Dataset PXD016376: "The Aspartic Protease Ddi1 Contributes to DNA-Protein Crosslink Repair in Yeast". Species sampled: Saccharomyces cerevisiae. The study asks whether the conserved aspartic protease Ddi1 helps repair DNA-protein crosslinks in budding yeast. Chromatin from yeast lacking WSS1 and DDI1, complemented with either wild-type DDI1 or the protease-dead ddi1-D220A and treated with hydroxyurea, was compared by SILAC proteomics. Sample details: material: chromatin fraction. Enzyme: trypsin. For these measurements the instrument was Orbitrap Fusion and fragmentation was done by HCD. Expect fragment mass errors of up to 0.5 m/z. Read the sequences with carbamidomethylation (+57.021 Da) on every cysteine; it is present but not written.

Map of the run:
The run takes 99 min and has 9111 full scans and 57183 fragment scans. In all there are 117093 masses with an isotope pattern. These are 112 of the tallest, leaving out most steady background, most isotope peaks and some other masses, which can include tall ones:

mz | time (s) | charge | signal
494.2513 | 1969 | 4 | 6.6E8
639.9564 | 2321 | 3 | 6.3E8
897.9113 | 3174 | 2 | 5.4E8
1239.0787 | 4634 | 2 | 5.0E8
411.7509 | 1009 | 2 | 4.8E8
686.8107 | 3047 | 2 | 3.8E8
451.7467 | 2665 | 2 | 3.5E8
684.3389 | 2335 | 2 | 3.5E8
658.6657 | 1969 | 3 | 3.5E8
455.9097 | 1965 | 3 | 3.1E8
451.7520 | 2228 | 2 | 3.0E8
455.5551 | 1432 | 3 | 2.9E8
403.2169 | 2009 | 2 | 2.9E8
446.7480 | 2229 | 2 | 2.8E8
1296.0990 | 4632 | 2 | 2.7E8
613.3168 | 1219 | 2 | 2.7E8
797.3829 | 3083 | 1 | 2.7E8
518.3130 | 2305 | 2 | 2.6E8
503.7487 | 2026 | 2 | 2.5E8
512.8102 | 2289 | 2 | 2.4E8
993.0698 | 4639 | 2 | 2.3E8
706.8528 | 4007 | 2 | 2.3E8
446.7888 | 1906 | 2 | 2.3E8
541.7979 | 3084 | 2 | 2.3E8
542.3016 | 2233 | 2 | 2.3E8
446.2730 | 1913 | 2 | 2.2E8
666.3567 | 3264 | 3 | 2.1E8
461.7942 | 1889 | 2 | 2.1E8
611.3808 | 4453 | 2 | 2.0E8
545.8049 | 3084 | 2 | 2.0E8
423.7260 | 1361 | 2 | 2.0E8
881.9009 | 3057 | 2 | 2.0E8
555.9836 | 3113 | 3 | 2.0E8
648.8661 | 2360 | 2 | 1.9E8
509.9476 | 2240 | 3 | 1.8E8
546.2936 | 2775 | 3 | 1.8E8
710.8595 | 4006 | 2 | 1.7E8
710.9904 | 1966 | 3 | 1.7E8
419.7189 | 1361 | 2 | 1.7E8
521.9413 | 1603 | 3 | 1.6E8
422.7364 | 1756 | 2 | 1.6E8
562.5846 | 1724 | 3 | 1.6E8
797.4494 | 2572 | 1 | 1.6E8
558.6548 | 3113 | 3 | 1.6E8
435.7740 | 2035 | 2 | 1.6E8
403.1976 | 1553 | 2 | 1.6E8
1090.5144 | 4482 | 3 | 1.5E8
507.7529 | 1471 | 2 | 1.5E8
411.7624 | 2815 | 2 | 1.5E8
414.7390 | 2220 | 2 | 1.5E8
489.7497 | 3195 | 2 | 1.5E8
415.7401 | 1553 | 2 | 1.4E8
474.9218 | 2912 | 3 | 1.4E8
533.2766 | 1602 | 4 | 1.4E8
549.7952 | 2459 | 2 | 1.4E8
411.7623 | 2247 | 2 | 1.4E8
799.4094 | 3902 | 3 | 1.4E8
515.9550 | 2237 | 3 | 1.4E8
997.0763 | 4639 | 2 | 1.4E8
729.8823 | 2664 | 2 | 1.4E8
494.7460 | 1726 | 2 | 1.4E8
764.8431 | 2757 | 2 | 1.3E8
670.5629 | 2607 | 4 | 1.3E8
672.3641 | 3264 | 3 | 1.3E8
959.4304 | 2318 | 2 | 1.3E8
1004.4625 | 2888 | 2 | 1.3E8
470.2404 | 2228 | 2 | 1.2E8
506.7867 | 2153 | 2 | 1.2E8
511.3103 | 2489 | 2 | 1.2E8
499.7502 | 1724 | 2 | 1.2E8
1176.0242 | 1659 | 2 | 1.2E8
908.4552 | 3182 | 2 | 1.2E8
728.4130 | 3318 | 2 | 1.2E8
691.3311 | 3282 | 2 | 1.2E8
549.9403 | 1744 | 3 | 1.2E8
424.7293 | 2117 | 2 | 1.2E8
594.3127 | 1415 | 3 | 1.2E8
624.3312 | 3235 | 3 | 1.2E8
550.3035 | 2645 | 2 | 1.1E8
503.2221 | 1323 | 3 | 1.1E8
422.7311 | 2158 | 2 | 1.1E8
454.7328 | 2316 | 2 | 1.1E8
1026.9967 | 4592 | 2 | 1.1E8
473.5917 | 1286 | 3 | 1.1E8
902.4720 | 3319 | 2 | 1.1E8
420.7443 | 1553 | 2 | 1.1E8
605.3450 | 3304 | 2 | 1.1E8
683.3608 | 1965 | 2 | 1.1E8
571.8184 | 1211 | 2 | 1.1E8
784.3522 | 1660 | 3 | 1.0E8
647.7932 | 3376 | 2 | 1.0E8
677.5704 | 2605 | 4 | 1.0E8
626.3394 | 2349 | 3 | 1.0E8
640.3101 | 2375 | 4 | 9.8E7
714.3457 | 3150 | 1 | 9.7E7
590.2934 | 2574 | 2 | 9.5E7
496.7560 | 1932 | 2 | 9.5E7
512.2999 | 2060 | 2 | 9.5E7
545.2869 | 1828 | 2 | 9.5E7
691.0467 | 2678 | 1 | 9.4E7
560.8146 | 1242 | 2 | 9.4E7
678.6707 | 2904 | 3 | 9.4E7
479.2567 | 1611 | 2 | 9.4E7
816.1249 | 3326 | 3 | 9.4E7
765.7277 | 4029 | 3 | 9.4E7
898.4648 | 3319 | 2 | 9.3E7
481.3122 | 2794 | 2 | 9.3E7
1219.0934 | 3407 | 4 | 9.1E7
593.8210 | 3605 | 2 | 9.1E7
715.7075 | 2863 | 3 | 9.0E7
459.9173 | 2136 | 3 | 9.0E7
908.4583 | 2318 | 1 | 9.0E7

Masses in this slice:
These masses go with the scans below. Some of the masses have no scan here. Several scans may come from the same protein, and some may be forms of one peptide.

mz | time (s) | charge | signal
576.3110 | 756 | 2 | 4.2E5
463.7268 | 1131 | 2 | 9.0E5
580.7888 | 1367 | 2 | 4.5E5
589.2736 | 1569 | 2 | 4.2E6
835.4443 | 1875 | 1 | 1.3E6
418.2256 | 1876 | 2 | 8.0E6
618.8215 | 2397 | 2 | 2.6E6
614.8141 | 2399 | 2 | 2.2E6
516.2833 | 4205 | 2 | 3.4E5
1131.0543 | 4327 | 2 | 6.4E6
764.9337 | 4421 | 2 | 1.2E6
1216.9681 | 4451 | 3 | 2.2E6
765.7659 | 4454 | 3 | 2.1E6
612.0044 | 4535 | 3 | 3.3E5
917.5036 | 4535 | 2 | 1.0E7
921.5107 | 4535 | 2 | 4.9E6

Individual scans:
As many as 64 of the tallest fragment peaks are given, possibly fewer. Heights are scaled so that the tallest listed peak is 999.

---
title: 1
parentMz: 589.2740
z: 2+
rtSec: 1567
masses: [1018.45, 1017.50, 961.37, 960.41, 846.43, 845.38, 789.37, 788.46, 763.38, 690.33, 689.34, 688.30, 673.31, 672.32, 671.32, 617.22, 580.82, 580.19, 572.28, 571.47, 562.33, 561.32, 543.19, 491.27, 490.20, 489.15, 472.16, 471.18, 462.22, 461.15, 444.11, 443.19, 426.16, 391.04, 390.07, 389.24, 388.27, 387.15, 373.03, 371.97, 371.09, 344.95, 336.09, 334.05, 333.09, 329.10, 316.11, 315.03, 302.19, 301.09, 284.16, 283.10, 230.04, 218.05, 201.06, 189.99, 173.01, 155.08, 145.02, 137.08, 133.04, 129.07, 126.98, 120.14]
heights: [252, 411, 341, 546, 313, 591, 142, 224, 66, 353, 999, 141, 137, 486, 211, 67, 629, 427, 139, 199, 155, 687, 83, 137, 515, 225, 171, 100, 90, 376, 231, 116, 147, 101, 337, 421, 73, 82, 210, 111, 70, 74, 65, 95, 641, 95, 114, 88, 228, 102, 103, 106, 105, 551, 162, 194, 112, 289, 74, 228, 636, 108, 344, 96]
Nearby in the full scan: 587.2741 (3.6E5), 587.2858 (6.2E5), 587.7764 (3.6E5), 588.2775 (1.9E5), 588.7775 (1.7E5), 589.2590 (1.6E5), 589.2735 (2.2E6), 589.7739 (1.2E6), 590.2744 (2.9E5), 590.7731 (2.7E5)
Assigned peaks:
y1: 155.08
y2: 302.19
y3: 389.24
y4: 490.20
y5: 561.32
y6: 689.34
y7: 788.46
y8: 845.38
y9: 960.41
y10: 1017.50
b2: 218.05
b3: 333.09
b5: 489.15
b6: 617.22
b7: 688.30
y1-H2O: 137.08
y3-H2O: 371.09
y6-H2O(2+): 336.09
b3-H2O: 315.03
b5-H2O: 471.18
a1: 133.04
a2: 189.99
y6-H2O or b7-NH3: 671.32
precursor-H2O(2+): 580.19
immonium F: 120.14
y4+i: 491.27
y5+i: 562.33
y6+i: 690.33
y8+i: 846.43
y9+i: 961.37
y10+i: 1018.45
ID: CGDGVQATSFK(+8.01), firm, 99%

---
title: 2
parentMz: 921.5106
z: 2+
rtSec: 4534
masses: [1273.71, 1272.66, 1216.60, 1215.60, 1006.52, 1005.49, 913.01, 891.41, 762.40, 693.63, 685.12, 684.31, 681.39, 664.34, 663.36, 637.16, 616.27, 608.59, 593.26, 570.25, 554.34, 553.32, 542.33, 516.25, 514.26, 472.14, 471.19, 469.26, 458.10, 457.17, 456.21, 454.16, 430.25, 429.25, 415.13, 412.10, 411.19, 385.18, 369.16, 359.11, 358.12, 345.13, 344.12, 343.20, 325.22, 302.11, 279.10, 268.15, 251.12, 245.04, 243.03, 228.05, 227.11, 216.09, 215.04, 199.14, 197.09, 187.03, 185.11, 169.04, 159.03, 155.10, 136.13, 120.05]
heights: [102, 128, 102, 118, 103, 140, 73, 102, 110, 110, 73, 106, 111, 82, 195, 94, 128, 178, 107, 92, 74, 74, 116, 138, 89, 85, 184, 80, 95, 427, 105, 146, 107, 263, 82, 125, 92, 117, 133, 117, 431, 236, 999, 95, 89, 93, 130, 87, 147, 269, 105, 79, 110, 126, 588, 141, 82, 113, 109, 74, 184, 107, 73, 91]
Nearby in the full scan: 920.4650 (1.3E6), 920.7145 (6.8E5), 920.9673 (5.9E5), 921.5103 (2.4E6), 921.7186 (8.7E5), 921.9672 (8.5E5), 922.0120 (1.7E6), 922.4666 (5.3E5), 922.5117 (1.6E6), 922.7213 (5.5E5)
Assigned peaks:
y1: 155.10
y2: 268.15
y3: 369.16
y4: 516.25
y5: 663.36
y6: 762.40
y7: 891.41
y8: 1005.49
y10: 1215.60
y10(2+): 608.59
y11: 1272.66
y12(2+): 693.63
b2: 215.04
b3: 344.12
b4: 457.17
b5: 570.25
y2-NH3: 251.12
b2-H2O: 197.09
b5-NH3: 553.32
a2: 187.03
a4: 429.25
a5: 542.33
immonium F: 120.05
b4+i: 458.10
y5+i: 664.34
y8+i: 1006.52
y10+i: 1216.60
y11+i: 1273.71
ID: VDEILGPLNEVFFTIK(+8.01), firm, 99%

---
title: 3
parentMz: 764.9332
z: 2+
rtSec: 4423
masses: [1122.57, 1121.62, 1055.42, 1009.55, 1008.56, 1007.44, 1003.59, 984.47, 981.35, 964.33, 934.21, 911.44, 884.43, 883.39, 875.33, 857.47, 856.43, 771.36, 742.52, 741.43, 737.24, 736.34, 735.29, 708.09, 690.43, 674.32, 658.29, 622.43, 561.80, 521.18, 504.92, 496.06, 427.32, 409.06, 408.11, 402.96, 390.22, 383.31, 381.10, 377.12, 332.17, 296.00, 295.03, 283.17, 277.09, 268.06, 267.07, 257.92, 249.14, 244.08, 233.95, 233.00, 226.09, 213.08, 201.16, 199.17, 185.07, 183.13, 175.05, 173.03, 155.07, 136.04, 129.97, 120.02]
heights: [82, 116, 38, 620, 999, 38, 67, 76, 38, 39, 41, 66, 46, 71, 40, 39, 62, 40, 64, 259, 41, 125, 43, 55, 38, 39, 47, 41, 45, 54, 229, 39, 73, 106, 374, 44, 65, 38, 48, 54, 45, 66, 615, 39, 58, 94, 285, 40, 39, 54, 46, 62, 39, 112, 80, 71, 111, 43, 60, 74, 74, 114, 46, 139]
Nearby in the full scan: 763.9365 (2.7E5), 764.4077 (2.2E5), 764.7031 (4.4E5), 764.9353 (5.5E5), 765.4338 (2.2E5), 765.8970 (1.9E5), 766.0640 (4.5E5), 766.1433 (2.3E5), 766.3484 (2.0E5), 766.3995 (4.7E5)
Assigned peaks:
y1: 185.07
y6: 741.43
y8: 911.44
y9: 1008.56
y9(2+): 504.92
y10: 1121.62
b2: 295.03
b3: 408.11
b4: 521.18
b2-H2O: 277.09
b3-H2O: 390.22
a2: 267.07
immonium F: 120.02
immonium Y: 136.04
b3+i: 409.06
y6+i: 742.52
y9+i: 1009.55
y10+i: 1122.57
ID: MYILPGIPQLFAR(+10.01), firm, 99%

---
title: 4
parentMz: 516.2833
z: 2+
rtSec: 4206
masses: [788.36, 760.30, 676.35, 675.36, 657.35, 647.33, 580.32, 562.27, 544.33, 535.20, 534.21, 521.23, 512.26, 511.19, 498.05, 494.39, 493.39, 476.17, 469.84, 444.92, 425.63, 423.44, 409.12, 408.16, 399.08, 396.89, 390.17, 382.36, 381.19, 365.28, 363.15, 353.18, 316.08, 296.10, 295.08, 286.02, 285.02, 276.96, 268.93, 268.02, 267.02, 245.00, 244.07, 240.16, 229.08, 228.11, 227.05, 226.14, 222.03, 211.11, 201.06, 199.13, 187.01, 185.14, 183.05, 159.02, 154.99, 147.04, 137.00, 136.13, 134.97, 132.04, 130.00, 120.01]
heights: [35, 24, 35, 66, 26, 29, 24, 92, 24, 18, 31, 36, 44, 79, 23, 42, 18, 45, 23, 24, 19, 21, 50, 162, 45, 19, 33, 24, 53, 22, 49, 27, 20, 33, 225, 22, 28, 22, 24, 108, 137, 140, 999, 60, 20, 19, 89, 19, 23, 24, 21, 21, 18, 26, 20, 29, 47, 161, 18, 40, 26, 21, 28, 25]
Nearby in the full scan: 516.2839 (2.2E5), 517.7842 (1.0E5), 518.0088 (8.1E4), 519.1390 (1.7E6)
Against scan 3, the neutral mass is about 497.30 Da lighter. Shared peaks include scan 3's b2, b3 and b4. Moved by the same mass: scan 3's y6 to 244.07 (y2 here), y9 to 511.19 (y5 here).
Assigned peaks:
y1: 147.04
y2: 244.07
y5: 511.19
b2: 295.08
b3: 408.16
b4: 521.23
b6: 675.36
b7: 788.36
y1-NH3: 130.00
y2-NH3: 227.05
b2-H2O: 276.96
b3-H2O: 390.17
b6-H2O: 657.35
a2: 267.02
a6: 647.33
immonium Y: 136.13
b3+i: 409.12
b6+i: 676.35
ID: MYILPGIPQ, firm, 99%

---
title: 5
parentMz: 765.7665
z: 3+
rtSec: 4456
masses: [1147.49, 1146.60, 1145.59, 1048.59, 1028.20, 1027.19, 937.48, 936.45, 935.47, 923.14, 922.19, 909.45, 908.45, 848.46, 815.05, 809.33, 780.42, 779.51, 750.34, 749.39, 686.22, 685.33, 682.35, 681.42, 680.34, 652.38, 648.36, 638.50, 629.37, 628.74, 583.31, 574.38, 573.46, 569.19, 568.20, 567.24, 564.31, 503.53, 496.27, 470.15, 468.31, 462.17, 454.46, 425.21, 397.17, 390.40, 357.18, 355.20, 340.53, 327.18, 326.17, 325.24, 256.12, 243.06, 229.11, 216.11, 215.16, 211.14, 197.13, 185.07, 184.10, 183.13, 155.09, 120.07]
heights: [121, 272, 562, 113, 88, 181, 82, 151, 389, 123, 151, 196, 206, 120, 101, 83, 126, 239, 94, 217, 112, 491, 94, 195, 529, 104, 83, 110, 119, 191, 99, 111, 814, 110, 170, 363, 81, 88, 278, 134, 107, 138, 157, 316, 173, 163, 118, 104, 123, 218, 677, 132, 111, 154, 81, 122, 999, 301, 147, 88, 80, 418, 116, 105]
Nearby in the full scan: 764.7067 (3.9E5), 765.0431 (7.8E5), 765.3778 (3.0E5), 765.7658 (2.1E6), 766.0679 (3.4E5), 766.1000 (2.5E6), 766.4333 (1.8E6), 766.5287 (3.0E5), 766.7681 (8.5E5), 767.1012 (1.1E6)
Assigned peaks:
y1: 155.09
y3: 325.24
y4: 462.17
y5: 648.36
y6: 749.39
y7: 848.46
y8: 935.47
y8(2+): 468.31
y9: 1048.59
y10: 1145.59
y10(2+): 573.46
y14(2+): 779.51
y15(2+): 815.05
y17(2+): 922.19
y19(2+): 1027.19
y19(3+): 685.33
b2: 243.06
b8: 809.33
b17-H2O(2+): 908.45
a2: 215.16
y6+i: 750.34
y8+i: 936.45
y10+i: 1146.60
ID: EIPLDVAALVEPLSVTWHAVK(+8.01), firm, 99%

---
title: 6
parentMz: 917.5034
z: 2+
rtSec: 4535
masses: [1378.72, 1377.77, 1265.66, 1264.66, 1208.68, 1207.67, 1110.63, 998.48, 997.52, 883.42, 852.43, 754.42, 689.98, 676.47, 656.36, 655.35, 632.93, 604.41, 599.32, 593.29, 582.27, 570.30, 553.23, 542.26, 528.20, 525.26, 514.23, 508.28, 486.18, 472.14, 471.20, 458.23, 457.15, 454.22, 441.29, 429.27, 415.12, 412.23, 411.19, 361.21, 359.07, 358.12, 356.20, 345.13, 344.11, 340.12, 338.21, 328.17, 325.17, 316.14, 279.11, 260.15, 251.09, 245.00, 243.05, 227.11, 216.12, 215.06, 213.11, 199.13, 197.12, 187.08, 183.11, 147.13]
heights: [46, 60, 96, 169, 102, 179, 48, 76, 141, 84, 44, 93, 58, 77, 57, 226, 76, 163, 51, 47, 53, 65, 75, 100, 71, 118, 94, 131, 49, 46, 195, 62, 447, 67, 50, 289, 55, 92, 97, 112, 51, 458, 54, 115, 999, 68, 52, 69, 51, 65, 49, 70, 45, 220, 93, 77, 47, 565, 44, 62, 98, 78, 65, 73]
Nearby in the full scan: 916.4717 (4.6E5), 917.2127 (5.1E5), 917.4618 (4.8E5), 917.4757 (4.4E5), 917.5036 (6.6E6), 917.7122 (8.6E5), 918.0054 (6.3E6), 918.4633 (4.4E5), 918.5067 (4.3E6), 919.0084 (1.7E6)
Compared with scan 2, this peptide measures about 8.01 Da lighter. The peaks in common include that scan's b2, b3, b4 and b5. Moved by the same mass: scan 2's y1 to 147.13, y2 to 260.15, y3 to 361.21, y4 to 508.28, y5 to 655.35.
Assigned peaks:
y1: 147.13
y2: 260.15
y3: 361.21
y4: 508.28
y5: 655.35
y6: 754.42
y7: 883.42
y8: 997.52
y9: 1110.63
y10: 1207.67
y10(2+): 604.41
y11: 1264.66
y11(2+): 632.93
y12: 1377.77
b2: 215.06
b3: 344.11
b4: 457.15
b5: 570.30
y2-NH3: 243.05
b2-H2O: 197.12
b5-NH3: 553.23
a2: 187.08
a3: 316.14
a4: 429.27
a5: 542.26
a6: 599.32
b4+i: 458.23
y5+i: 656.36
y8+i: 998.48
y10+i: 1208.68
y11+i: 1265.66
y12+i: 1378.72
ID: VDEILGPLNEVFFTIK, firm, 99%

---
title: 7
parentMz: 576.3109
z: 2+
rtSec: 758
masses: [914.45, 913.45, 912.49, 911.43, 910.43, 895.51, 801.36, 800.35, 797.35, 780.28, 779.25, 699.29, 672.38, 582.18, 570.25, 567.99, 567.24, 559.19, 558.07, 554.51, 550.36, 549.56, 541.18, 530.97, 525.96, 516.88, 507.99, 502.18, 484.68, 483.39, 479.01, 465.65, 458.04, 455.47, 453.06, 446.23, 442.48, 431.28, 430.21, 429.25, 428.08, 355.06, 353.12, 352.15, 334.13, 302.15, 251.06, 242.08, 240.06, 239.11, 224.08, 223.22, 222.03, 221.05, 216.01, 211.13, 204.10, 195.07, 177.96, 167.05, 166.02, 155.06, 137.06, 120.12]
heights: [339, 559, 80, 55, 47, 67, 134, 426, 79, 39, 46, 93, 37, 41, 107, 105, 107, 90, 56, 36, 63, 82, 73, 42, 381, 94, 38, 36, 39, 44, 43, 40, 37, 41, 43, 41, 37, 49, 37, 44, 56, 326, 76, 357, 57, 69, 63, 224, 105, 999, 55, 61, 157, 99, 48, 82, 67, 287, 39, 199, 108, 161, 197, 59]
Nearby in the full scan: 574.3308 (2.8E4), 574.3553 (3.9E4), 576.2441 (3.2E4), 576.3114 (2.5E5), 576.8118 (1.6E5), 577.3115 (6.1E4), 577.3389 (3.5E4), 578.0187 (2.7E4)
Assigned peaks:
y1: 155.06
y2: 242.08
y3: 355.06
y5: 570.25
y6: 699.29
y7: 800.35
y8: 913.45
y9(2+): 525.96
b2: 239.11
b3: 352.15
b5: 582.18
b7: 797.35
b8: 910.43
y1-H2O: 137.06
y8-H2O: 895.51
y9-H2O(2+): 516.88
b2-H2O: 221.05
b2-NH3: 222.03
b3-H2O: 334.13
b7-H2O: 779.25
a2: 211.13
precursor-H2O(2+): 567.24
b3+i: 353.12
y7+i: 801.36
y8+i: 914.45
ID: THLTESQISK(+8.01), firm, 99%

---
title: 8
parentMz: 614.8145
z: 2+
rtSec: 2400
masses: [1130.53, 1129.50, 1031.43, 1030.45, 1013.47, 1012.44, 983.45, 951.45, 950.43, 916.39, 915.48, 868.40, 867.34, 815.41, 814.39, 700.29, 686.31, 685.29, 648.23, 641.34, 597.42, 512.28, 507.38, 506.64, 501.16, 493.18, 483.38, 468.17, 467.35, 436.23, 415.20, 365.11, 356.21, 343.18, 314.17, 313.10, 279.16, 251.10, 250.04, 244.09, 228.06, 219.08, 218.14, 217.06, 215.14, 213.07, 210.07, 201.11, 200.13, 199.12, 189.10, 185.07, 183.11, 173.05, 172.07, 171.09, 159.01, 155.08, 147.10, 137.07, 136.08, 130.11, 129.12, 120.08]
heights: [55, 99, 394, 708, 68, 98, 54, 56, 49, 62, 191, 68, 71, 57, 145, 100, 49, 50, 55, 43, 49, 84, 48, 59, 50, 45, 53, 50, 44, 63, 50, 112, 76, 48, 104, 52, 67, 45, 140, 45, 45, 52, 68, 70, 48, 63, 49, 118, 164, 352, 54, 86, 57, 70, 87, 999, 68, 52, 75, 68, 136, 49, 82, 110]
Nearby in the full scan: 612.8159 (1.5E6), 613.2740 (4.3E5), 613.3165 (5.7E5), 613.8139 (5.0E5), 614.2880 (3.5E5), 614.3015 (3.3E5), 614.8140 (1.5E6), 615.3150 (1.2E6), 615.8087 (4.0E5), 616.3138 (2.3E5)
Assigned peaks:
y1: 147.10
y2: 218.14
y3: 365.11
y4: 512.28
y7: 814.39
y8: 915.48
y9: 1030.45
y10: 1129.50
b2: 199.12
b3: 314.17
b4: 415.20
y1-H2O: 129.12
y9-H2O: 1012.44
a2: 171.09
a9: 983.45
y6 or b7-NH3: 700.29
immonium F: 120.08
y7+i: 815.41
y8+i: 916.39
y9+i: 1031.43
y10+i: 1130.53
ID: VVDTNSTFFAK, firm, 99%

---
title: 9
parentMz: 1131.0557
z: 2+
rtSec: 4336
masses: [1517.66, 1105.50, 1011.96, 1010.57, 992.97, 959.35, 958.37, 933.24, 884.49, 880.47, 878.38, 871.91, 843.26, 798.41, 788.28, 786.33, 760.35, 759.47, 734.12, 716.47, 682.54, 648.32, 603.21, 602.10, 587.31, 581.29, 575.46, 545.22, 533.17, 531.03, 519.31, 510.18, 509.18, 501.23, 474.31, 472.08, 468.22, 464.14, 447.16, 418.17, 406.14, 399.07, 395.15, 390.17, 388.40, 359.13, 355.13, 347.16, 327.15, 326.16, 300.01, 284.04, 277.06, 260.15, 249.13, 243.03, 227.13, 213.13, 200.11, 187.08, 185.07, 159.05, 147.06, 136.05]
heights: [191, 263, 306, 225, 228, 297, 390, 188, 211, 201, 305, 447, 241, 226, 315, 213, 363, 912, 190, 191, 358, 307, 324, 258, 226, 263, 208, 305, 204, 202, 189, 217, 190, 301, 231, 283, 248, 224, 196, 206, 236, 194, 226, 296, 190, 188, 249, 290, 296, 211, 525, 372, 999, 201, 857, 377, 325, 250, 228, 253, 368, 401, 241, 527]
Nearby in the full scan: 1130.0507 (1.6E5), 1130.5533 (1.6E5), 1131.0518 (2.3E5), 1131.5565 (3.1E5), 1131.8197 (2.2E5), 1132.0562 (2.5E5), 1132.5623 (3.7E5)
Assigned peaks: no assignments
ID: none found

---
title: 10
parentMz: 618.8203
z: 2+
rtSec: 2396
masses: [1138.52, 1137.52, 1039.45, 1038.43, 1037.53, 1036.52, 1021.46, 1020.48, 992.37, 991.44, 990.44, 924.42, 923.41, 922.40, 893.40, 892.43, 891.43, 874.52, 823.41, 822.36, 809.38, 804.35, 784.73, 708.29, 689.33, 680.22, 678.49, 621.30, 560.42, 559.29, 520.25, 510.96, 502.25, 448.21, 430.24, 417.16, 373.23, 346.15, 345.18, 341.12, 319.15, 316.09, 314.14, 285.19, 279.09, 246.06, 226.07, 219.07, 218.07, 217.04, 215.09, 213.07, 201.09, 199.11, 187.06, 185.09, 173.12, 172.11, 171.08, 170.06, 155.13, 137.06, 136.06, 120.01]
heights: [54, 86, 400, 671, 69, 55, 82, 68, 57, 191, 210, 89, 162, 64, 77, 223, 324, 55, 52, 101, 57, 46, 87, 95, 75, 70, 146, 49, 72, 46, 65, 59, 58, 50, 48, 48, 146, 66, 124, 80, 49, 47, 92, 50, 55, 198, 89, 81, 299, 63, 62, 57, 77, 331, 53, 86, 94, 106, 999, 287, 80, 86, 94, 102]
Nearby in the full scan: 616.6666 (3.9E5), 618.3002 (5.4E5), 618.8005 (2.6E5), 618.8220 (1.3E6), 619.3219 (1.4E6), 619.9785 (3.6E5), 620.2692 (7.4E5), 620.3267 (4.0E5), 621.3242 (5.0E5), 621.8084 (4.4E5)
Against scan 8, the neutral mass is about 8.01 Da heavier. Shared peaks include that scan's b2 and b3. Shifted by that mass: scan 8's y1 to 155.13, y2 to 226.07, y3 to 373.23, y4 to 520.25, y7 to 822.36.
Assigned peaks:
y1: 155.13
y2: 226.07
y3: 373.23
y4: 520.25
y5: 621.30
y6: 708.29
y7: 822.36
y8: 923.41
y9: 1038.43
y10: 1137.52
b2: 199.11
b3: 314.14
y4-H2O: 502.25
y7-H2O: 804.35
y9-H2O: 1020.48
y9-NH3: 1021.46
a2: 171.08
a7: 689.33
immonium F: 120.01
y7+i: 823.41
y8+i: 924.42
y9+i: 1039.45
y10+i: 1138.52
ID: VVDTNSTFFAK(+8.01), firm, 99%

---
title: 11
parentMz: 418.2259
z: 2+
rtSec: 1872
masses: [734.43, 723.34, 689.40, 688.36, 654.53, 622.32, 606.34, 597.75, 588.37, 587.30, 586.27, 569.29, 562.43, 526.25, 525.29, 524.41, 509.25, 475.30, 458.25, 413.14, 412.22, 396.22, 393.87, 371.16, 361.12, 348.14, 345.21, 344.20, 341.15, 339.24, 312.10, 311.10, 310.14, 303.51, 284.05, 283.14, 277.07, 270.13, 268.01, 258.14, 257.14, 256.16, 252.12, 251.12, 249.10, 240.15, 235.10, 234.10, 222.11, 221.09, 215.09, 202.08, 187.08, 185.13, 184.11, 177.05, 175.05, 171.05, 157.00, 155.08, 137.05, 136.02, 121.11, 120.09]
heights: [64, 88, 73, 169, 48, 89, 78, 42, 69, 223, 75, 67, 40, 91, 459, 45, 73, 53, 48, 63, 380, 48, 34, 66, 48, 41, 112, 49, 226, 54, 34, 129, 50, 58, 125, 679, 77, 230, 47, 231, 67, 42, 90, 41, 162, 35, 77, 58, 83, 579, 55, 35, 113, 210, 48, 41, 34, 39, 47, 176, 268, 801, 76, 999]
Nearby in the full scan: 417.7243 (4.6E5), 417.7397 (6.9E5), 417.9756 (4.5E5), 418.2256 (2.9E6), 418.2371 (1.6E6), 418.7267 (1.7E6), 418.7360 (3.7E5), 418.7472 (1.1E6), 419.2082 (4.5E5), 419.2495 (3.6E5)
Assigned peaks:
y1: 155.08
y2: 270.13
y3: 341.15
y4: 412.22
y5: 525.29
y6: 688.36
b2: 311.10
y2-H2O: 252.12
a2: 283.14
a3: 396.22
immonium Y: 136.02
y4+i: 413.14
y5+i: 526.25
y6+i: 689.40
ID: FYIAADK(+8.01), firm, 99%

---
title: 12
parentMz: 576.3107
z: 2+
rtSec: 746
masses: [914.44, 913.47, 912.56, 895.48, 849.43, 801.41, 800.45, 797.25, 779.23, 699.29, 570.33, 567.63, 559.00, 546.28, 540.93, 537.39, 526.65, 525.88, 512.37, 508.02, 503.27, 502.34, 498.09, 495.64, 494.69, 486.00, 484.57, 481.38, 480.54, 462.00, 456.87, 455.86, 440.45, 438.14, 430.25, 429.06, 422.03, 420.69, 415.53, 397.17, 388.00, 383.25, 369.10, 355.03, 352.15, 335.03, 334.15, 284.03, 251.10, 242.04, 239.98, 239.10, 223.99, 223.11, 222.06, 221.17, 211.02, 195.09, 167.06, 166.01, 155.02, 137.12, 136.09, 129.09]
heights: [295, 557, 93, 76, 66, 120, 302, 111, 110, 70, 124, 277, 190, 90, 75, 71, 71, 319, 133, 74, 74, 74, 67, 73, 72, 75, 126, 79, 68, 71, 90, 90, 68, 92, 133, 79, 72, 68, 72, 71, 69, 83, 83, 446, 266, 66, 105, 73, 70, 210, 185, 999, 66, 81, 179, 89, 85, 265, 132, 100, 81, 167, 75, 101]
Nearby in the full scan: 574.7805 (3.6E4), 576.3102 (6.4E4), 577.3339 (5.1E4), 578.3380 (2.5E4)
Same precursor as scan 7 and at about the same time. Shared peaks include scan 7's y1, y2, y3, y5, y6, y7, y8 and y9(2+).
Assigned peaks:
y1: 155.02
y2: 242.04
y3: 355.03
y5: 570.33
y6: 699.29
y7: 800.45
y8: 913.47
y9(2+): 525.88
b2: 239.10
b3: 352.15
b7: 797.25
b8(2+): 455.86
y1-H2O: 137.12
y8-H2O: 895.48
b3-H2O: 334.15
b7-H2O: 779.23
a2: 211.02
y7+i: 801.41
y8+i: 914.44
ID: THLTESQISK(+8.01), firm, 99%

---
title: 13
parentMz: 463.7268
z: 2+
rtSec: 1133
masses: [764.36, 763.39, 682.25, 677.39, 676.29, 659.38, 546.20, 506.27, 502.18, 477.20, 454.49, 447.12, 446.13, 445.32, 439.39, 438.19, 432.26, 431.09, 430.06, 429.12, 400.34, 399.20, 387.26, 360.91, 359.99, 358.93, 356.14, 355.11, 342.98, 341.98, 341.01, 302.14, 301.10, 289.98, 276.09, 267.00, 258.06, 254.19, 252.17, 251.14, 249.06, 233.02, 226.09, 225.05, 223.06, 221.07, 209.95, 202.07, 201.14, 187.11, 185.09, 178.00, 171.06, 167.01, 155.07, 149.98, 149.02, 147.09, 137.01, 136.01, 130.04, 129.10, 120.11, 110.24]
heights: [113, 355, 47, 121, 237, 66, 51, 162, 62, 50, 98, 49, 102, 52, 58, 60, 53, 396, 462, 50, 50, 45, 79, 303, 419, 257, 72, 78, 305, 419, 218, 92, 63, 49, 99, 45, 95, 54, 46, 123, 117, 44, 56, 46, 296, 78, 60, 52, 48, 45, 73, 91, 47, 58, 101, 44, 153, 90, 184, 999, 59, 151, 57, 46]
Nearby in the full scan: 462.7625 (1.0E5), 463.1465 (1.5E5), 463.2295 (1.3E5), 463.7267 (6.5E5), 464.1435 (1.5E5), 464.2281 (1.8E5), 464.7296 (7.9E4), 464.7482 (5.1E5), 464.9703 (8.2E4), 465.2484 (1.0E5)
Assigned peaks:
y1: 147.09
y2: 276.09
y4: 506.27
y6: 676.29
y7: 763.39
b2: 251.14
y1-H2O: 129.10
y2-H2O: 258.06
y3-H2O: 387.26
y6-NH3: 659.38
b2-H2O: 233.02
a2: 223.06
y6+i: 677.39
y7+i: 764.36
ID: YSGITEEK, firm, 98%

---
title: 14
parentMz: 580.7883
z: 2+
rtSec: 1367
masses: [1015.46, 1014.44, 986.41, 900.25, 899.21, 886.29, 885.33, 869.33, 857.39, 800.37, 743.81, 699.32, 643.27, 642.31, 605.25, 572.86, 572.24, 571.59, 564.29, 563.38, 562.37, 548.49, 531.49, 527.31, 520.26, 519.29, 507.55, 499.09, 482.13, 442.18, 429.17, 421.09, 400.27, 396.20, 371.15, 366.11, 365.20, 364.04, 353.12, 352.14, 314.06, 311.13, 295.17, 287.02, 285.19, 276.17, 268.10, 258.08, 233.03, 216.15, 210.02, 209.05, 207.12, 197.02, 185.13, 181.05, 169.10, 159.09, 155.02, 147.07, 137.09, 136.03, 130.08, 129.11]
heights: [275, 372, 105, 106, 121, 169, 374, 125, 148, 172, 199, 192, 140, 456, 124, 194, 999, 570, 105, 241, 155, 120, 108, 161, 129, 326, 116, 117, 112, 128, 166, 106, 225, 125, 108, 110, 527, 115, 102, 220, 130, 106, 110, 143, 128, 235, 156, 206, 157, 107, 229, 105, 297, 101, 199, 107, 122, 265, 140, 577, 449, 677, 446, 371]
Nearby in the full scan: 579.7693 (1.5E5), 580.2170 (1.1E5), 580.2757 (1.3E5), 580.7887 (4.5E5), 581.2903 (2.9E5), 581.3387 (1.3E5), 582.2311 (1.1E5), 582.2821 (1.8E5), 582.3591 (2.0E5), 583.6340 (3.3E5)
Assigned peaks:
y1: 147.07
y2: 276.17
y4: 519.29
b2: 285.19
b4: 527.31
b5: 642.31
b6: 699.32
b7: 885.33
b8: 1014.44
y1-H2O: 129.11
y1-NH3: 130.08
b2-NH3: 268.10
a7: 857.39
a8: 986.41
precursor-H2O(2+): 572.24
immonium W: 159.09
y4+i: 520.26
b5+i: 643.27
b7+i: 886.29
ID: QRIEDGWEK, good, 90%; or RQIEDGWEK, speculative, 5%

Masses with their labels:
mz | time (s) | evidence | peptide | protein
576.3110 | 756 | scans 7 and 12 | THLTESQISK(+8.01) | YMR178W
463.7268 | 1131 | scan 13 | YSGITEEK | RNH70
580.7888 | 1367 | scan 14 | QRIEDGWEK | BDH1
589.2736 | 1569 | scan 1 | CGDGVQATSFK(+8.01) | GAR1
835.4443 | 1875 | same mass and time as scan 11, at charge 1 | FYIAADK(+8.01) | GAR1
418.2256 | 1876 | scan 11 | FYIAADK(+8.01) | GAR1
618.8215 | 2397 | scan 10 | VVDTNSTFFAK(+8.01) | YMR178W
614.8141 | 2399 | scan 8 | VVDTNSTFFAK | YMR178W
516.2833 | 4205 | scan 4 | MYILPGIPQ | YMR178W
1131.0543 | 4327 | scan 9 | not assigned | -
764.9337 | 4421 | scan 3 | MYILPGIPQLFAR(+10.01) | YMR178W
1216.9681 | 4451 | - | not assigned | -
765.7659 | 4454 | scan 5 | EIPLDVAALVEPLSVTWHAVK(+8.01) | BDH1
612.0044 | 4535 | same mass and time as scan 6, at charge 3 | VDEILGPLNEVFFTIK | GAR1
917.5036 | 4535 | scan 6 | VDEILGPLNEVFFTIK | GAR1
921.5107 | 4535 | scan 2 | VDEILGPLNEVFFTIK(+8.01) | GAR1

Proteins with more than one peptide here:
- Scans 1, 2, 6 and 11: 3 peptides of H/ACA ribonucleoprotein complex subunit GAR1 (GAR1, P28007). These scans cover residues 78-104 and 109-115 of its 205 residues.
- Scans 3, 4, 7, 8, 10 and 12: 4 peptides of Uncharacterized protein YMR178W (YMR178W, Q03219). These scans cover residues 20-30, 152-164 and 193-202 of its 274 residues.
- Scans 5 and 14: 2 peptides of (R,R)-butanediol dehydrogenase (BDH1, P39714). These scans cover residues 163-183 and 348-356 of its 382 residues.